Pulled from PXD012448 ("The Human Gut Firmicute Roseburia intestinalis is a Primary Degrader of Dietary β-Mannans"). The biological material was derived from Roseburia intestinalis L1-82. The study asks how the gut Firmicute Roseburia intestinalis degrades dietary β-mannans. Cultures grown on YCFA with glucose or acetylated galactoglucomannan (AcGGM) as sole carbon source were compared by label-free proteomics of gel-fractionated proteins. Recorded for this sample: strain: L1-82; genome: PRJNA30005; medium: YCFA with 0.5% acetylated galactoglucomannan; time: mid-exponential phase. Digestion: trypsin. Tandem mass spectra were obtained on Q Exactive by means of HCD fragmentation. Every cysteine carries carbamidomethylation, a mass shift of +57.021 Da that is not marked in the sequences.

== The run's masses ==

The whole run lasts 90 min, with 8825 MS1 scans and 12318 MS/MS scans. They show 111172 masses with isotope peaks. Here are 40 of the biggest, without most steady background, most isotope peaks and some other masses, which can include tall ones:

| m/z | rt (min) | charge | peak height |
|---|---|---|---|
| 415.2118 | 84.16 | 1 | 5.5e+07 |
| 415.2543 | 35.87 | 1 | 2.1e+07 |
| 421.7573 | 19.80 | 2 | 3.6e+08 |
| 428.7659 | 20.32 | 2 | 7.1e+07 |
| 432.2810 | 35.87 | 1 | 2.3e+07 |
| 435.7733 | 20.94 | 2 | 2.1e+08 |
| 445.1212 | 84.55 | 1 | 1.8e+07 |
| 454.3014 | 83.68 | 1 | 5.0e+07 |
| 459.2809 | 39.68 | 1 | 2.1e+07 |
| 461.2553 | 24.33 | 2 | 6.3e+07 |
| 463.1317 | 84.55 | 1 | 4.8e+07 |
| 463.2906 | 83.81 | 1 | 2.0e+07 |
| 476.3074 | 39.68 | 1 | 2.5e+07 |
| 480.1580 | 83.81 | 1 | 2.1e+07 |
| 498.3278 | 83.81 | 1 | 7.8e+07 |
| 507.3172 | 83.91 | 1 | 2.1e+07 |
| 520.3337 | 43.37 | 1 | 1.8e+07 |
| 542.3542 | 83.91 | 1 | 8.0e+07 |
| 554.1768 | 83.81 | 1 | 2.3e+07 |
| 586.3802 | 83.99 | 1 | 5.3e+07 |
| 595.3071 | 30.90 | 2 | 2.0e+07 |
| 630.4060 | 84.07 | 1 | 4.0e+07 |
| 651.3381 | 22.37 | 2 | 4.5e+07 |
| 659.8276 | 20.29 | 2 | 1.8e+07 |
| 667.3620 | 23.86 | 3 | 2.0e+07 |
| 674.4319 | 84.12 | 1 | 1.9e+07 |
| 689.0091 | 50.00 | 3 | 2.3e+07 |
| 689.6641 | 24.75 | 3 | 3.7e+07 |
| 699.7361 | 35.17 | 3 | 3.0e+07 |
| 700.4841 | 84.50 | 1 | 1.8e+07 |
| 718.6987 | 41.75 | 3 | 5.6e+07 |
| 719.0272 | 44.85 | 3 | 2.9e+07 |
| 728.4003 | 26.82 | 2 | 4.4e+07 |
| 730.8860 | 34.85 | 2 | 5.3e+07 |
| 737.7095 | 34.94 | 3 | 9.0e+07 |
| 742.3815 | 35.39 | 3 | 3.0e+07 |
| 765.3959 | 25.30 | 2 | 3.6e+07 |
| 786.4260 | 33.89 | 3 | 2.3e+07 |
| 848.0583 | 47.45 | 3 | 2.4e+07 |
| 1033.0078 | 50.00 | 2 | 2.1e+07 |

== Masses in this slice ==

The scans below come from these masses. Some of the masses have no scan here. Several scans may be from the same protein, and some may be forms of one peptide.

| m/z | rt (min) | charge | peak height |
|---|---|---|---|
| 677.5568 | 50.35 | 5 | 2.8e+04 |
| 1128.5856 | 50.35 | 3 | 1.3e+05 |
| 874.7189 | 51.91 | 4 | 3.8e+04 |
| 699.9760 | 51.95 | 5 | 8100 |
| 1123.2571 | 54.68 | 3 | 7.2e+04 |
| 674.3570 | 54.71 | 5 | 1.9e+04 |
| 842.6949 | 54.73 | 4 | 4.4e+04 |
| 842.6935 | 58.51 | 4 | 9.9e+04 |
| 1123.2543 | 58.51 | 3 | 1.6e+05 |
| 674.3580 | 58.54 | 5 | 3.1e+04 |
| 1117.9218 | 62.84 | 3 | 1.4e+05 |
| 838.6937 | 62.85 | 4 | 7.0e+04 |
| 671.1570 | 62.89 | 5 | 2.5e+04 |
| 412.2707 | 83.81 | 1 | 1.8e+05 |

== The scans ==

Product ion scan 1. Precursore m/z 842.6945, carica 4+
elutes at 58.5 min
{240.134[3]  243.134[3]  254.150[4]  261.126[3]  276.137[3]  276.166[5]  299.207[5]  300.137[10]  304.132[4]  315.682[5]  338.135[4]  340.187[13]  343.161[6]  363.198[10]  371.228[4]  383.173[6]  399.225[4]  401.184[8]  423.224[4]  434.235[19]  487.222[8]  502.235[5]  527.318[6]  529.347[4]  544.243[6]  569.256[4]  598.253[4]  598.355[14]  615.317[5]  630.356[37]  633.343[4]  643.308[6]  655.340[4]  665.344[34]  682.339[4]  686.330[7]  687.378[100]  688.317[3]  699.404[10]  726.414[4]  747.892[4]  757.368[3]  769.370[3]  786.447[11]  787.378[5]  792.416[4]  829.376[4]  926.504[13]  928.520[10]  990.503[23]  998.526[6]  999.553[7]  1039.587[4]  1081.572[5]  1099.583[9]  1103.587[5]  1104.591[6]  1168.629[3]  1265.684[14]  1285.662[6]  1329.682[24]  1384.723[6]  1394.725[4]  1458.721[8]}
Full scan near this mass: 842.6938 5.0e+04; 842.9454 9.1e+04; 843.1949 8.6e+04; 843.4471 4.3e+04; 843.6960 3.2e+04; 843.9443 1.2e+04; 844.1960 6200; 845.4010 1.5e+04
Suggested sequence: AKELGVTPMATWVAGALGGVEPEIM(ox)GVGPVASTR
Confidence: 99%
Source protein: Acetyl-CoA acetyltransferase (ROSINTL182_05039, C7G582)
Explained peaks:
| m/z | ion |
|---|---|
| 243.134 | int(EL) |
| 254.150 | int(VGP) |
| 261.126 | int(IM(ox)) |
| 276.166 | y_2 |
| 300.137 | int(PMA) |
| 304.132 | int(MAT) |
| 315.682 | y_6++ |
| 340.187 | int(PEI) |
| 343.161 | int(GGVE) |
| 363.198 | y_3 |
| 371.228 | int(KEL) |
| 399.225 | int(ELGV) |
| 401.184 | int(TPMA) |
| 434.235 | y_4 |
| 487.222 | int(PEIM(ox)) |
| 544.243 | int(PEIM(ox)G) |
| 598.355 | b_6 |
| 630.356 | y_6 |
| 633.343 | y_13-CH4SO++ |
| 643.308 | int(PEIM(ox)GV) |
| 665.344 | y_13++ |
| 686.330 | int(PMATWV) |
| 687.378 | y_7 |
| 699.404 | b_7 |
| 747.892 | b_15-H2O++ |
| 786.447 | y_8 |
| 792.416 | b_16++ |
| 926.504 | y_10-CH4SO |
| 990.503 | y_10 |
| 998.526 | b_10 |
| 1039.587 | y_11-CH4SO |
| 1081.572 | b_11-H2O |
| 1099.583 | b_11 |
| 1103.587 | y_11 |
| 1104.591 | y_11 isotope |
| 1168.629 | y_12-CH4SO |
| 1265.684 | y_13-CH4SO |
| 1285.662 | b_12 |
| 1329.682 | y_13 |
| 1384.723 | b_13 |
| 1394.725 | y_14-CH4SO |
| 1458.721 | y_14 |

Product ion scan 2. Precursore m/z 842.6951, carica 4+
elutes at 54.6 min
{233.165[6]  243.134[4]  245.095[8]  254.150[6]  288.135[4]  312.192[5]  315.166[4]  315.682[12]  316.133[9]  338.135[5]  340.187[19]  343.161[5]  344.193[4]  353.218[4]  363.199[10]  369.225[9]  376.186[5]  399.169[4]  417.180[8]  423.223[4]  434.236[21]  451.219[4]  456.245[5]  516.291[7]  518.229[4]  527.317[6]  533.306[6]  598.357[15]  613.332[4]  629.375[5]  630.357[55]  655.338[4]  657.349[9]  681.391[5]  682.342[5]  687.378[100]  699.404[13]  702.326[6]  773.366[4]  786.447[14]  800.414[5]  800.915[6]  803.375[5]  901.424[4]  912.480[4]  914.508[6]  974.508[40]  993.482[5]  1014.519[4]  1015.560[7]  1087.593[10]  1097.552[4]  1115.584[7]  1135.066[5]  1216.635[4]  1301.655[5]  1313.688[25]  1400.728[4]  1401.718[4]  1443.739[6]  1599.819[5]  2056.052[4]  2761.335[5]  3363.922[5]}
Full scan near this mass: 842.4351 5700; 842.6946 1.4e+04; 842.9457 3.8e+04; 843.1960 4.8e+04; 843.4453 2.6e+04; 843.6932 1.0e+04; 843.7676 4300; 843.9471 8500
Same precursor as scan 1, but 4 min earlier. A modification may sit on another residue here, which would move the fragments between the two sites. The peaks in common include that scan's b_6, b_7, y_3, y_4, y_6, y_6++, y_7 and y_8.
Suggested sequence: AKELGVTPM(ox)ATWVAGALGGVEPEIMGVGPVASTR
Confidence: 99%
Source protein: Acetyl-CoA acetyltransferase (ROSINTL182_05039, C7G582)
Explained peaks:
| m/z | ion |
|---|---|
| 243.134 | int(EL) |
| 245.095 | int(PM(ox)) |
| 254.150 | int(VGP) |
| 288.135 | int(TW) |
| 315.682 | y_6++ |
| 316.133 | int(PM(ox)A) |
| 340.187 | int(PEI) |
| 343.161 | int(GGVE) |
| 344.193 | y_7++ |
| 353.218 | int(VGPV) |
| 363.199 | y_3 |
| 417.180 | int(TPM(ox)A) |
| 434.236 | y_4 |
| 456.245 | int(PVAST) |
| 533.306 | y_5 |
| 598.357 | b_6 |
| 613.332 | y_6-NH3 |
| 630.357 | y_6 |
| 657.349 | y_13++ |
| 681.391 | b_7-H2O |
| 687.378 | y_7 |
| 699.404 | b_7 |
| 702.326 | int(PM(ox)ATWV) |
| 786.447 | y_8 |
| 800.414 | b_16++ |
| 800.915 | b_16++ isotope |
| 974.508 | y_10 |
| 1087.593 | y_11 |
| 1115.584 | b_11 |
| 1216.635 | y_12 |
| 1301.655 | b_12 |
| 1313.688 | y_13 |
| 1400.728 | b_13 |
| 1599.819 | b_16 |

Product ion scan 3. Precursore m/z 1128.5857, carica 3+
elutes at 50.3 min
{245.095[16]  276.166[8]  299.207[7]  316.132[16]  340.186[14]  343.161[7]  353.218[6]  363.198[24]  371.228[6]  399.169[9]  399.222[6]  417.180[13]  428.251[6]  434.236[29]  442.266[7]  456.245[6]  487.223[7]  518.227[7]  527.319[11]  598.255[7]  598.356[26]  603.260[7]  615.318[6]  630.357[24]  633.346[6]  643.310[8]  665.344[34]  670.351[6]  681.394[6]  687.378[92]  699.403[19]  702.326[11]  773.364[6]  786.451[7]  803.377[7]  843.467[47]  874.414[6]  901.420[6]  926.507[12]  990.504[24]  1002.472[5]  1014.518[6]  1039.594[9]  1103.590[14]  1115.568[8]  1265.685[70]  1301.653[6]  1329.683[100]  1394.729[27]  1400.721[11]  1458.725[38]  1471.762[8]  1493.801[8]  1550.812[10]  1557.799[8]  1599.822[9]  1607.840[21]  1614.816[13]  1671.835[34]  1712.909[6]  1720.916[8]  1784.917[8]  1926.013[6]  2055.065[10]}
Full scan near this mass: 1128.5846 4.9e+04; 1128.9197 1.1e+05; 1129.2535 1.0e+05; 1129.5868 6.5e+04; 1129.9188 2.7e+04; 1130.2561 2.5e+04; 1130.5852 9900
Relative to scan 2, the neutral mass is about 15.98 Da heavier. The peaks in common include scan 2's b_12, b_13, b_16, y_3, y_4, y_6, y_7 and y_8. Shifted by that mass, divided by the ion's charge: that scan's y_10 to 990.504, y_11 to 1103.590, y_13 to 1329.683, y_13++ to 665.344.
Suggested sequence: AKELGVTPM(ox)ATWVAGALGGVEPEIM(ox)GVGPVASTR
Confidence: 99%
Source protein: Acetyl-CoA acetyltransferase (ROSINTL182_05039, C7G582)
Explained peaks:
| m/z | ion |
|---|---|
| 245.095 | int(PM(ox)) |
| 276.166 | y_2 |
| 316.132 | int(PM(ox)A) |
| 340.186 | int(PEI) |
| 343.161 | int(GGVE) |
| 353.218 | int(VGPV) |
| 363.198 | y_3 |
| 371.228 | int(KEL) |
| 399.222 | int(ELGV) |
| 417.180 | int(TPM(ox)A) |
| 428.251 | int(KELG) |
| 434.236 | y_4 |
| 442.266 | b_4 |
| 456.245 | int(PVAST) |
| 487.223 | int(PEIM(ox)) |
| 598.356 | b_6 |
| 603.260 | int(PM(ox)ATW) |
| 630.357 | y_6 |
| 633.346 | y_13-CH4SO++ |
| 643.310 | int(PEIM(ox)GV) |
| 665.344 | y_13++ |
| 670.351 | y_7-NH3 |
| 681.394 | b_7-H2O |
| 687.378 | y_7 |
| 699.403 | b_7 |
| 702.326 | int(PM(ox)ATWV) |
| 786.451 | y_8 |
| 843.467 | y_9 |
| 926.507 | y_10-CH4SO |
| 990.504 | y_10 |
| 1039.594 | y_11-CH4SO |
| 1103.590 | y_11 |
| 1115.568 | b_11 |
| 1265.685 | y_13-CH4SO |
| 1301.653 | b_12 |
| 1329.683 | y_13 |
| 1394.729 | y_14-CH4SO |
| 1400.721 | b_13 |
| 1458.725 | y_14 |
| 1471.762 | b_14 |
| 1493.801 | y_15-CH4SO |
| 1550.812 | y_16-CH4SO |
| 1557.799 | y_15 |
| 1599.822 | b_16 |
| 1607.840 | y_17-CH4SO |
| 1614.816 | y_16 |
| 1671.835 | y_17 |
| 1712.909 | b_17 |
| 1720.916 | y_18-CH4SO |
| 1784.917 | y_18 |
| 1926.013 | b_20 |
| 2055.065 | b_21 |

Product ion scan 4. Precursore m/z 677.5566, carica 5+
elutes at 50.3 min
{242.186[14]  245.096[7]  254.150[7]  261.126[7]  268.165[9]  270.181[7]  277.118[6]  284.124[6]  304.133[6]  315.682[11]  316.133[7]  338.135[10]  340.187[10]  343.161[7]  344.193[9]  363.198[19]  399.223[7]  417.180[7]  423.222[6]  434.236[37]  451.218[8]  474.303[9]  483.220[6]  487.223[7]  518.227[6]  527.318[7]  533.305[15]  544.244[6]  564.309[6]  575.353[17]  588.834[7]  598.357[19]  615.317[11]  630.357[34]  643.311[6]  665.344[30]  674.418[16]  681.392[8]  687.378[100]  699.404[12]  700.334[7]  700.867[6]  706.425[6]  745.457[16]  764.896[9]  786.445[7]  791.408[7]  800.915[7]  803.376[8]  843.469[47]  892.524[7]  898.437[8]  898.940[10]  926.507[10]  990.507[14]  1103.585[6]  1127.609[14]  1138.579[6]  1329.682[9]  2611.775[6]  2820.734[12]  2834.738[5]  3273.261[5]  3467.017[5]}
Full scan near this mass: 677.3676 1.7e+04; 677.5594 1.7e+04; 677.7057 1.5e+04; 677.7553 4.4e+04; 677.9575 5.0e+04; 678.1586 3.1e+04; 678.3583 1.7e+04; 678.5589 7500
Same neutral mass as scan 3, in a different charge state and at about the same time. Recurring here: scan 3's y_6, y_7, y_8, y_9, y_10, y_11, y_13 and y_13++.
Suggested sequence: AKELGVTPM(ox)ATWVAGALGGVEPEIM(ox)GVGPVASTR
Confidence: 90%
Source protein: Acetyl-CoA acetyltransferase (ROSINTL182_05039, C7G582)
Explained peaks:
| m/z | ion |
|---|---|
| 245.096 | int(PM(ox)) |
| 254.150 | int(VGP) |
| 261.126 | int(IM(ox)) |
| 268.165 | int(PVA) |
| 270.181 | int(LGV) |
| 304.133 | int(M(ox)GV) |
| 315.682 | y_6++ |
| 316.133 | int(PM(ox)A) |
| 340.187 | int(PEI) |
| 343.161 | int(GGVE) |
| 344.193 | y_7++ |
| 363.198 | y_3 |
| 399.223 | int(ELGV) |
| 417.180 | int(TPM(ox)A) |
| 434.236 | y_4 |
| 487.223 | int(PEIM(ox)) |
| 533.305 | y_5 |
| 544.244 | int(PEIM(ox)G) |
| 598.357 | b_6 |
| 630.357 | y_6 |
| 643.311 | int(PEIM(ox)GV) |
| 665.344 | y_13++ |
| 681.392 | b_7-H2O |
| 687.378 | y_7 |
| 699.404 | b_7 |
| 700.867 | b_13++ |
| 764.896 | b_15++ |
| 786.445 | y_8 |
| 791.408 | b_16-H2O++ |
| 843.469 | y_9 |
| 926.507 | y_10-CH4SO |
| 990.507 | y_10 |
| 1103.585 | y_11 |
| 1329.682 | y_13 |

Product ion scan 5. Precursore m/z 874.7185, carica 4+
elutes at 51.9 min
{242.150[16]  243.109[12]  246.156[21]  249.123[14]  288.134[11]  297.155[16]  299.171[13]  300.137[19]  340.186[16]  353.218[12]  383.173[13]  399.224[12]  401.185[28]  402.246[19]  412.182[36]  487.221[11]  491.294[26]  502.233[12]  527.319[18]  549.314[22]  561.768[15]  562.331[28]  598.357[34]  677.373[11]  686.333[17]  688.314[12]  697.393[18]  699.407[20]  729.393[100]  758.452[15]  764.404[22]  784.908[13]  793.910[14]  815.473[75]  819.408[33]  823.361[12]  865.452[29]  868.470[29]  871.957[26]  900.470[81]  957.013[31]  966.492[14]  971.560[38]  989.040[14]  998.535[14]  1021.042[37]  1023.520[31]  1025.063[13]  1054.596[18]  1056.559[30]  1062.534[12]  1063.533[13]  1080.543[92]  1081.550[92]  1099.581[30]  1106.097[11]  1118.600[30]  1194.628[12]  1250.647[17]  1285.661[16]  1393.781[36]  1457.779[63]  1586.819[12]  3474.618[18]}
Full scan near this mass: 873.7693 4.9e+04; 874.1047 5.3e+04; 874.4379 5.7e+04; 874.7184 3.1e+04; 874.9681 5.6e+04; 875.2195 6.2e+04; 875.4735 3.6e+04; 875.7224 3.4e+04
Relative to scan 2, this peptide measures about 128.09 Da heavier. Recurring here: that scan's b_6 and b_7. Moved by the same mass: scan 2's y_3 to 491.294 (y_4 here), y_4 to 562.331 (y_5 here), y_6 to 758.452 (y_7 here), y_7 to 815.473 (y_8 here).
Suggested sequence: AKELGVTPMATWVAGALGGVEPEIM(ox)GVGPVASTRK
Confidence: 99%
Source protein: Acetyl-CoA acetyltransferase (ROSINTL182_05039, C7G582)
Explained peaks:
| m/z | ion |
|---|---|
| 242.150 | int(GAL) |
| 288.134 | int(TW) |
| 299.171 | int(VAGA) |
| 300.137 | int(PMA) |
| 340.186 | int(PEI) |
| 353.218 | int(VGPV) |
| 399.224 | int(ELGV) |
| 401.185 | int(TPMA) |
| 487.221 | int(PEIM(ox)) |
| 491.294 | y_4 |
| 562.331 | y_5 |
| 598.357 | b_6 |
| 686.333 | int(PMATWV) |
| 697.393 | y_14-CH4SO++ |
| 699.407 | b_7 |
| 729.393 | y_14++ |
| 758.452 | y_7 |
| 784.908 | y_15-H2O++ |
| 793.910 | y_15++ |
| 815.473 | y_8 |
| 868.470 | b_18-H2O++ |
| 871.957 | y_17++ |
| 900.470 | y_18++ |
| 957.013 | y_19++ |
| 971.560 | y_10 |
| 989.040 | y_21-CH4SO++ |
| 998.535 | b_10 |
| 1021.042 | y_21++ |
| 1054.596 | y_11-CH4SO |
| 1056.559 | y_22++ |
| 1099.581 | b_11 |
| 1106.097 | y_23++ |
| 1118.600 | y_11 |
| 1285.661 | b_12 |
| 1393.781 | y_14-CH4SO |
| 1457.779 | y_14 |
| 1586.819 | y_15 |
Another precursor seems to contribute: TFPQADFTYINAGIGGTTSQFGVAR [z=3] - y_2 246.156, b_2 249.123, y_4 402.246, y_5 549.314, y_6 677.373, y_7 764.404, y_8 865.452, y_10 1023.520, y_11 1080.543, y_13 1250.647

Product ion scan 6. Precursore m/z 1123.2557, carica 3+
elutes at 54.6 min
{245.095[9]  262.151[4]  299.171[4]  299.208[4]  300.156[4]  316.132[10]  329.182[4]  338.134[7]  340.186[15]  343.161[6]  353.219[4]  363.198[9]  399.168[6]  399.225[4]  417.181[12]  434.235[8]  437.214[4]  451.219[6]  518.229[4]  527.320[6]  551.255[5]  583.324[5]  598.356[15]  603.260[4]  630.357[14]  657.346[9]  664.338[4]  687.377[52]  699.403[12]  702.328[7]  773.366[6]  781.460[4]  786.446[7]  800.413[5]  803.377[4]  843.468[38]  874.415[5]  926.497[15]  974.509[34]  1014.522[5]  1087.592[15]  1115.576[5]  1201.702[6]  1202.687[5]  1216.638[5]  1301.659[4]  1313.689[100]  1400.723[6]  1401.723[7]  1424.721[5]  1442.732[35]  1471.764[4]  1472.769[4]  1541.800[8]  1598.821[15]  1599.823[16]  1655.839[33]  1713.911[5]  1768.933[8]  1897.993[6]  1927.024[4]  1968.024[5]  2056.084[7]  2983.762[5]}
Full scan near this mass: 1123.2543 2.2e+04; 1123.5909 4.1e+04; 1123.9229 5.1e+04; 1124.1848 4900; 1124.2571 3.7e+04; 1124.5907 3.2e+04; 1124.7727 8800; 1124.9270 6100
The same neutral mass as scan 1, in a different charge state, but 4 min earlier. A modification may sit on another residue here, which would move the fragments between the two sites. The peaks in common include scan 1's b_6, b_7, y_3, y_4, y_6, y_7 and y_8.
Suggested sequence: AKELGVTPM(ox)ATWVAGALGGVEPEIMGVGPVASTR
Confidence: 99%
Source protein: Acetyl-CoA acetyltransferase (ROSINTL182_05039, C7G582)
Explained peaks:
| m/z | ion |
|---|---|
| 245.095 | int(PM(ox)) |
| 299.171 | int(VAGA) |
| 316.132 | int(PM(ox)A) |
| 329.182 | b_3 |
| 340.186 | int(PEI) |
| 343.161 | int(GGVE) |
| 353.219 | int(VGPV) |
| 363.198 | y_3 |
| 399.225 | int(ELGV) |
| 417.181 | int(TPM(ox)A) |
| 434.235 | y_4 |
| 598.356 | b_6 |
| 603.260 | int(PM(ox)ATW) |
| 630.357 | y_6 |
| 657.346 | y_13++ |
| 687.377 | y_7 |
| 699.403 | b_7 |
| 702.328 | int(PM(ox)ATWV) |
| 786.446 | y_8 |
| 800.413 | b_16++ |
| 843.468 | y_9 |
| 974.509 | y_10 |
| 1014.522 | b_10 |
| 1087.592 | y_11 |
| 1115.576 | b_11 |
| 1216.638 | y_12 |
| 1301.659 | b_12 |
| 1313.689 | y_13 |
| 1400.723 | b_13 |
| 1401.723 | b_13 isotope |
| 1424.721 | y_14-H2O |
| 1442.732 | y_14 |
| 1471.764 | b_14 |
| 1472.769 | b_14 isotope |
| 1541.800 | y_15 |
| 1598.821 | y_16 |
| 1599.823 | b_16 |
| 1655.839 | y_17 |
| 1768.933 | y_18 |
| 1968.024 | y_21 |
Another precursor seems to contribute: LGEHNIDVLEGNEQFINAAKIITHPNFNGNTLDNDIM(ox)LIK [z=4] - b_3 300.156, b_4 437.214, b_5 551.255, b_6 664.338

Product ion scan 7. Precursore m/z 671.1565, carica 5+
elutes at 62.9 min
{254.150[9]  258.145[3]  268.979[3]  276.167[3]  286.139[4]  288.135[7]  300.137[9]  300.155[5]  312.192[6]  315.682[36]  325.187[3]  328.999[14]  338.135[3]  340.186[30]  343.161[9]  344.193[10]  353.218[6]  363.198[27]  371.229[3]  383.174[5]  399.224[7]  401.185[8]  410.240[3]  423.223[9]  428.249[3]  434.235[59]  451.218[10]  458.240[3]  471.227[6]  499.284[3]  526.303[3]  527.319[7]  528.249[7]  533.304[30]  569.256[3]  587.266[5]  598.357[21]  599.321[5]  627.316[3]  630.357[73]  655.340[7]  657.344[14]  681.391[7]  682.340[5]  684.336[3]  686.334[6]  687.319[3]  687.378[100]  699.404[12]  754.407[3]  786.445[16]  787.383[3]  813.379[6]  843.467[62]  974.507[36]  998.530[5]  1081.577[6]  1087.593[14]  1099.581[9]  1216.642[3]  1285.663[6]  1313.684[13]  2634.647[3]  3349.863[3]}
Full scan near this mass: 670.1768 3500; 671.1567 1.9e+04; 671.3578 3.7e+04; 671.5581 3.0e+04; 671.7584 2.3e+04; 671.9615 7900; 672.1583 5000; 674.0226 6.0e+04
Relative to scan 6, the neutral mass is about 16.00 Da lighter. Recurring here: scan 6's y_7, y_8, y_9, y_10, y_11, y_12, y_13 and y_13++. Moved by the same mass: that scan's b_10 to 998.530, b_11 to 1099.581, b_12 to 1285.663.
Suggested sequence: AKELGVTPMATWVAGALGGVEPEIMGVGPVASTR
Confidence: 99%
Source protein: Acetyl-CoA acetyltransferase (ROSINTL182_05039, C7G582)
Explained peaks:
| m/z | ion |
|---|---|
| 254.150 | int(VGP) |
| 258.145 | int(KE) |
| 276.167 | y_2 |
| 286.139 | int(GVE) |
| 288.135 | int(TW) |
| 300.137 | int(PMA) |
| 300.155 | int(ELG) |
| 315.682 | y_6++ |
| 325.187 | int(GPVA) |
| 340.186 | int(PEI) |
| 343.161 | int(GGVE) |
| 344.193 | y_7++ |
| 353.218 | int(VGPV) |
| 363.198 | y_3 |
| 371.229 | int(KEL) |
| 399.224 | int(ELGV) |
| 401.185 | int(TPMA) |
| 428.249 | int(KELG) |
| 434.235 | y_4 |
| 458.240 | int(ATWV) |
| 471.227 | int(PEIM) |
| 499.284 | b_5 |
| 528.249 | int(PEIMG) |
| 533.304 | y_5 |
| 587.266 | int(PMATW) |
| 598.357 | b_6 |
| 627.316 | int(PEIMGV) |
| 630.357 | y_6 |
| 657.344 | y_13++ |
| 681.391 | b_7-H2O |
| 686.334 | int(PMATWV) |
| 687.378 | y_7 |
| 699.404 | b_7 |
| 786.445 | y_8 |
| 843.467 | y_9 |
| 974.507 | y_10 |
| 998.530 | b_10 |
| 1081.577 | b_11-H2O |
| 1087.593 | y_11 |
| 1099.581 | b_11 |
| 1216.642 | y_12 |
| 1285.663 | b_12 |
| 1313.684 | y_13 |

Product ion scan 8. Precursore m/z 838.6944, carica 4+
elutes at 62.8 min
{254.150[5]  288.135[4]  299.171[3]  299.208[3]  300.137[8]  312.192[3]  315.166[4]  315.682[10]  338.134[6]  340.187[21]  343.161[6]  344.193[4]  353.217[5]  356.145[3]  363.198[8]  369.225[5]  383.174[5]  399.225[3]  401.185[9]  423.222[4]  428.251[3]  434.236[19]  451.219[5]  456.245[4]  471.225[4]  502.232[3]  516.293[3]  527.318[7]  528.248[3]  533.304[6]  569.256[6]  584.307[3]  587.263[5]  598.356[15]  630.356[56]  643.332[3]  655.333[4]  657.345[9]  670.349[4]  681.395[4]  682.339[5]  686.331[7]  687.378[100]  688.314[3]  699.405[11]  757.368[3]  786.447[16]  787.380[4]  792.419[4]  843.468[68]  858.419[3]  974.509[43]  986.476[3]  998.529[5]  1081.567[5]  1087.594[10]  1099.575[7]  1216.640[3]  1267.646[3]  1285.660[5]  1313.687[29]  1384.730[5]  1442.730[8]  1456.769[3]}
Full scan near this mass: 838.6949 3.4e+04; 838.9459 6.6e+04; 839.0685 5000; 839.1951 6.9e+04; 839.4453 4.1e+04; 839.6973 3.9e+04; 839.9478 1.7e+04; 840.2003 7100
The same neutral mass as scan 7, at another charge and at about the same time. Shared peaks include that scan's y_7++, y_8, y_9, y_10, y_11, y_12, y_13 and y_13++.
Suggested sequence: AKELGVTPMATWVAGALGGVEPEIMGVGPVASTR
Confidence: 99%
Source protein: Acetyl-CoA acetyltransferase (ROSINTL182_05039, C7G582)
Explained peaks:
| m/z | ion |
|---|---|
| 254.150 | int(VGP) |
| 288.135 | int(TW) |
| 299.171 | int(VAGA) |
| 300.137 | int(PMA) |
| 315.682 | y_6++ |
| 338.134 | int(EPE-H2O) |
| 340.187 | int(PEI) |
| 343.161 | int(GGVE) |
| 344.193 | y_7++ |
| 353.217 | int(VGPV) |
| 356.145 | int(EPE) |
| 363.198 | y_3 |
| 399.225 | int(ELGV) |
| 401.185 | int(TPMA) |
| 428.251 | int(KELG) |
| 434.236 | y_4 |
| 456.245 | int(PVAST) |
| 471.225 | int(PEIM) |
| 528.248 | int(PEIMG) |
| 533.304 | y_5 |
| 587.263 | int(PMATW) |
| 598.356 | b_6 |
| 630.356 | y_6 |
| 643.332 | b_12++ |
| 657.345 | y_13++ |
| 670.349 | y_7-NH3 |
| 681.395 | b_7-H2O |
| 686.331 | int(PMATWV) |
| 687.378 | y_7 |
| 699.405 | b_7 |
| 786.447 | y_8 |
| 792.419 | b_16++ |
| 843.468 | y_9 |
| 974.509 | y_10 |
| 998.529 | b_10 |
| 1081.567 | b_11-H2O |
| 1087.594 | y_11 |
| 1099.575 | b_11 |
| 1216.640 | y_12 |
| 1267.646 | b_12-H2O |
| 1285.660 | b_12 |
| 1313.687 | y_13 |
| 1384.730 | b_13 |
| 1442.730 | y_14 |

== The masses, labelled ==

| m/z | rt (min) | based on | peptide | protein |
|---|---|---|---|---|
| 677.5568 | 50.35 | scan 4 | AKELGVTPM(ox)ATWVAGALGGVEPEIM(ox)GVGPVASTR | Acetyl-CoA acetyltransferase (C7G582) |
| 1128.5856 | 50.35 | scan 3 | AKELGVTPM(ox)ATWVAGALGGVEPEIM(ox)GVGPVASTR | Acetyl-CoA acetyltransferase (C7G582) |
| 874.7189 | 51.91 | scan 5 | AKELGVTPMATWVAGALGGVEPEIM(ox)GVGPVASTRK | Acetyl-CoA acetyltransferase (C7G582) |
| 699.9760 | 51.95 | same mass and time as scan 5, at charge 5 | AKELGVTPMATWVAGALGGVEPEIM(ox)GVGPVASTRK | Acetyl-CoA acetyltransferase (C7G582) |
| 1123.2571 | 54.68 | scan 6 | AKELGVTPM(ox)ATWVAGALGGVEPEIMGVGPVASTR | Acetyl-CoA acetyltransferase (C7G582) |
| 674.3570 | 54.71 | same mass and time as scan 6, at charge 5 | AKELGVTPM(ox)ATWVAGALGGVEPEIMGVGPVASTR | Acetyl-CoA acetyltransferase (C7G582) |
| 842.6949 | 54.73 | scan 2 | AKELGVTPM(ox)ATWVAGALGGVEPEIMGVGPVASTR | Acetyl-CoA acetyltransferase (C7G582) |
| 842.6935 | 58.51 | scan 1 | AKELGVTPMATWVAGALGGVEPEIM(ox)GVGPVASTR | Acetyl-CoA acetyltransferase (C7G582) |
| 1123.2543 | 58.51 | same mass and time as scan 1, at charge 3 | AKELGVTPMATWVAGALGGVEPEIM(ox)GVGPVASTR | Acetyl-CoA acetyltransferase (C7G582) |
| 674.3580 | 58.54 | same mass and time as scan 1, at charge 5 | AKELGVTPMATWVAGALGGVEPEIM(ox)GVGPVASTR | Acetyl-CoA acetyltransferase (C7G582) |
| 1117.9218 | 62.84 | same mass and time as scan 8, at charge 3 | AKELGVTPMATWVAGALGGVEPEIMGVGPVASTR | Acetyl-CoA acetyltransferase (C7G582) |
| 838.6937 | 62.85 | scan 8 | AKELGVTPMATWVAGALGGVEPEIMGVGPVASTR | Acetyl-CoA acetyltransferase (C7G582) |
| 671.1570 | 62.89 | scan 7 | AKELGVTPMATWVAGALGGVEPEIMGVGPVASTR | Acetyl-CoA acetyltransferase (C7G582) |
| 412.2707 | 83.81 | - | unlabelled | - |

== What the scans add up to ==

- Scans 1, 2, 3, 4, 5, 6, 7 and 8: 2 peptides of Acetyl-CoA acetyltransferase (ROSINTL182_05039, C7G582). These scans cover residues 272-306 of its 399 residues.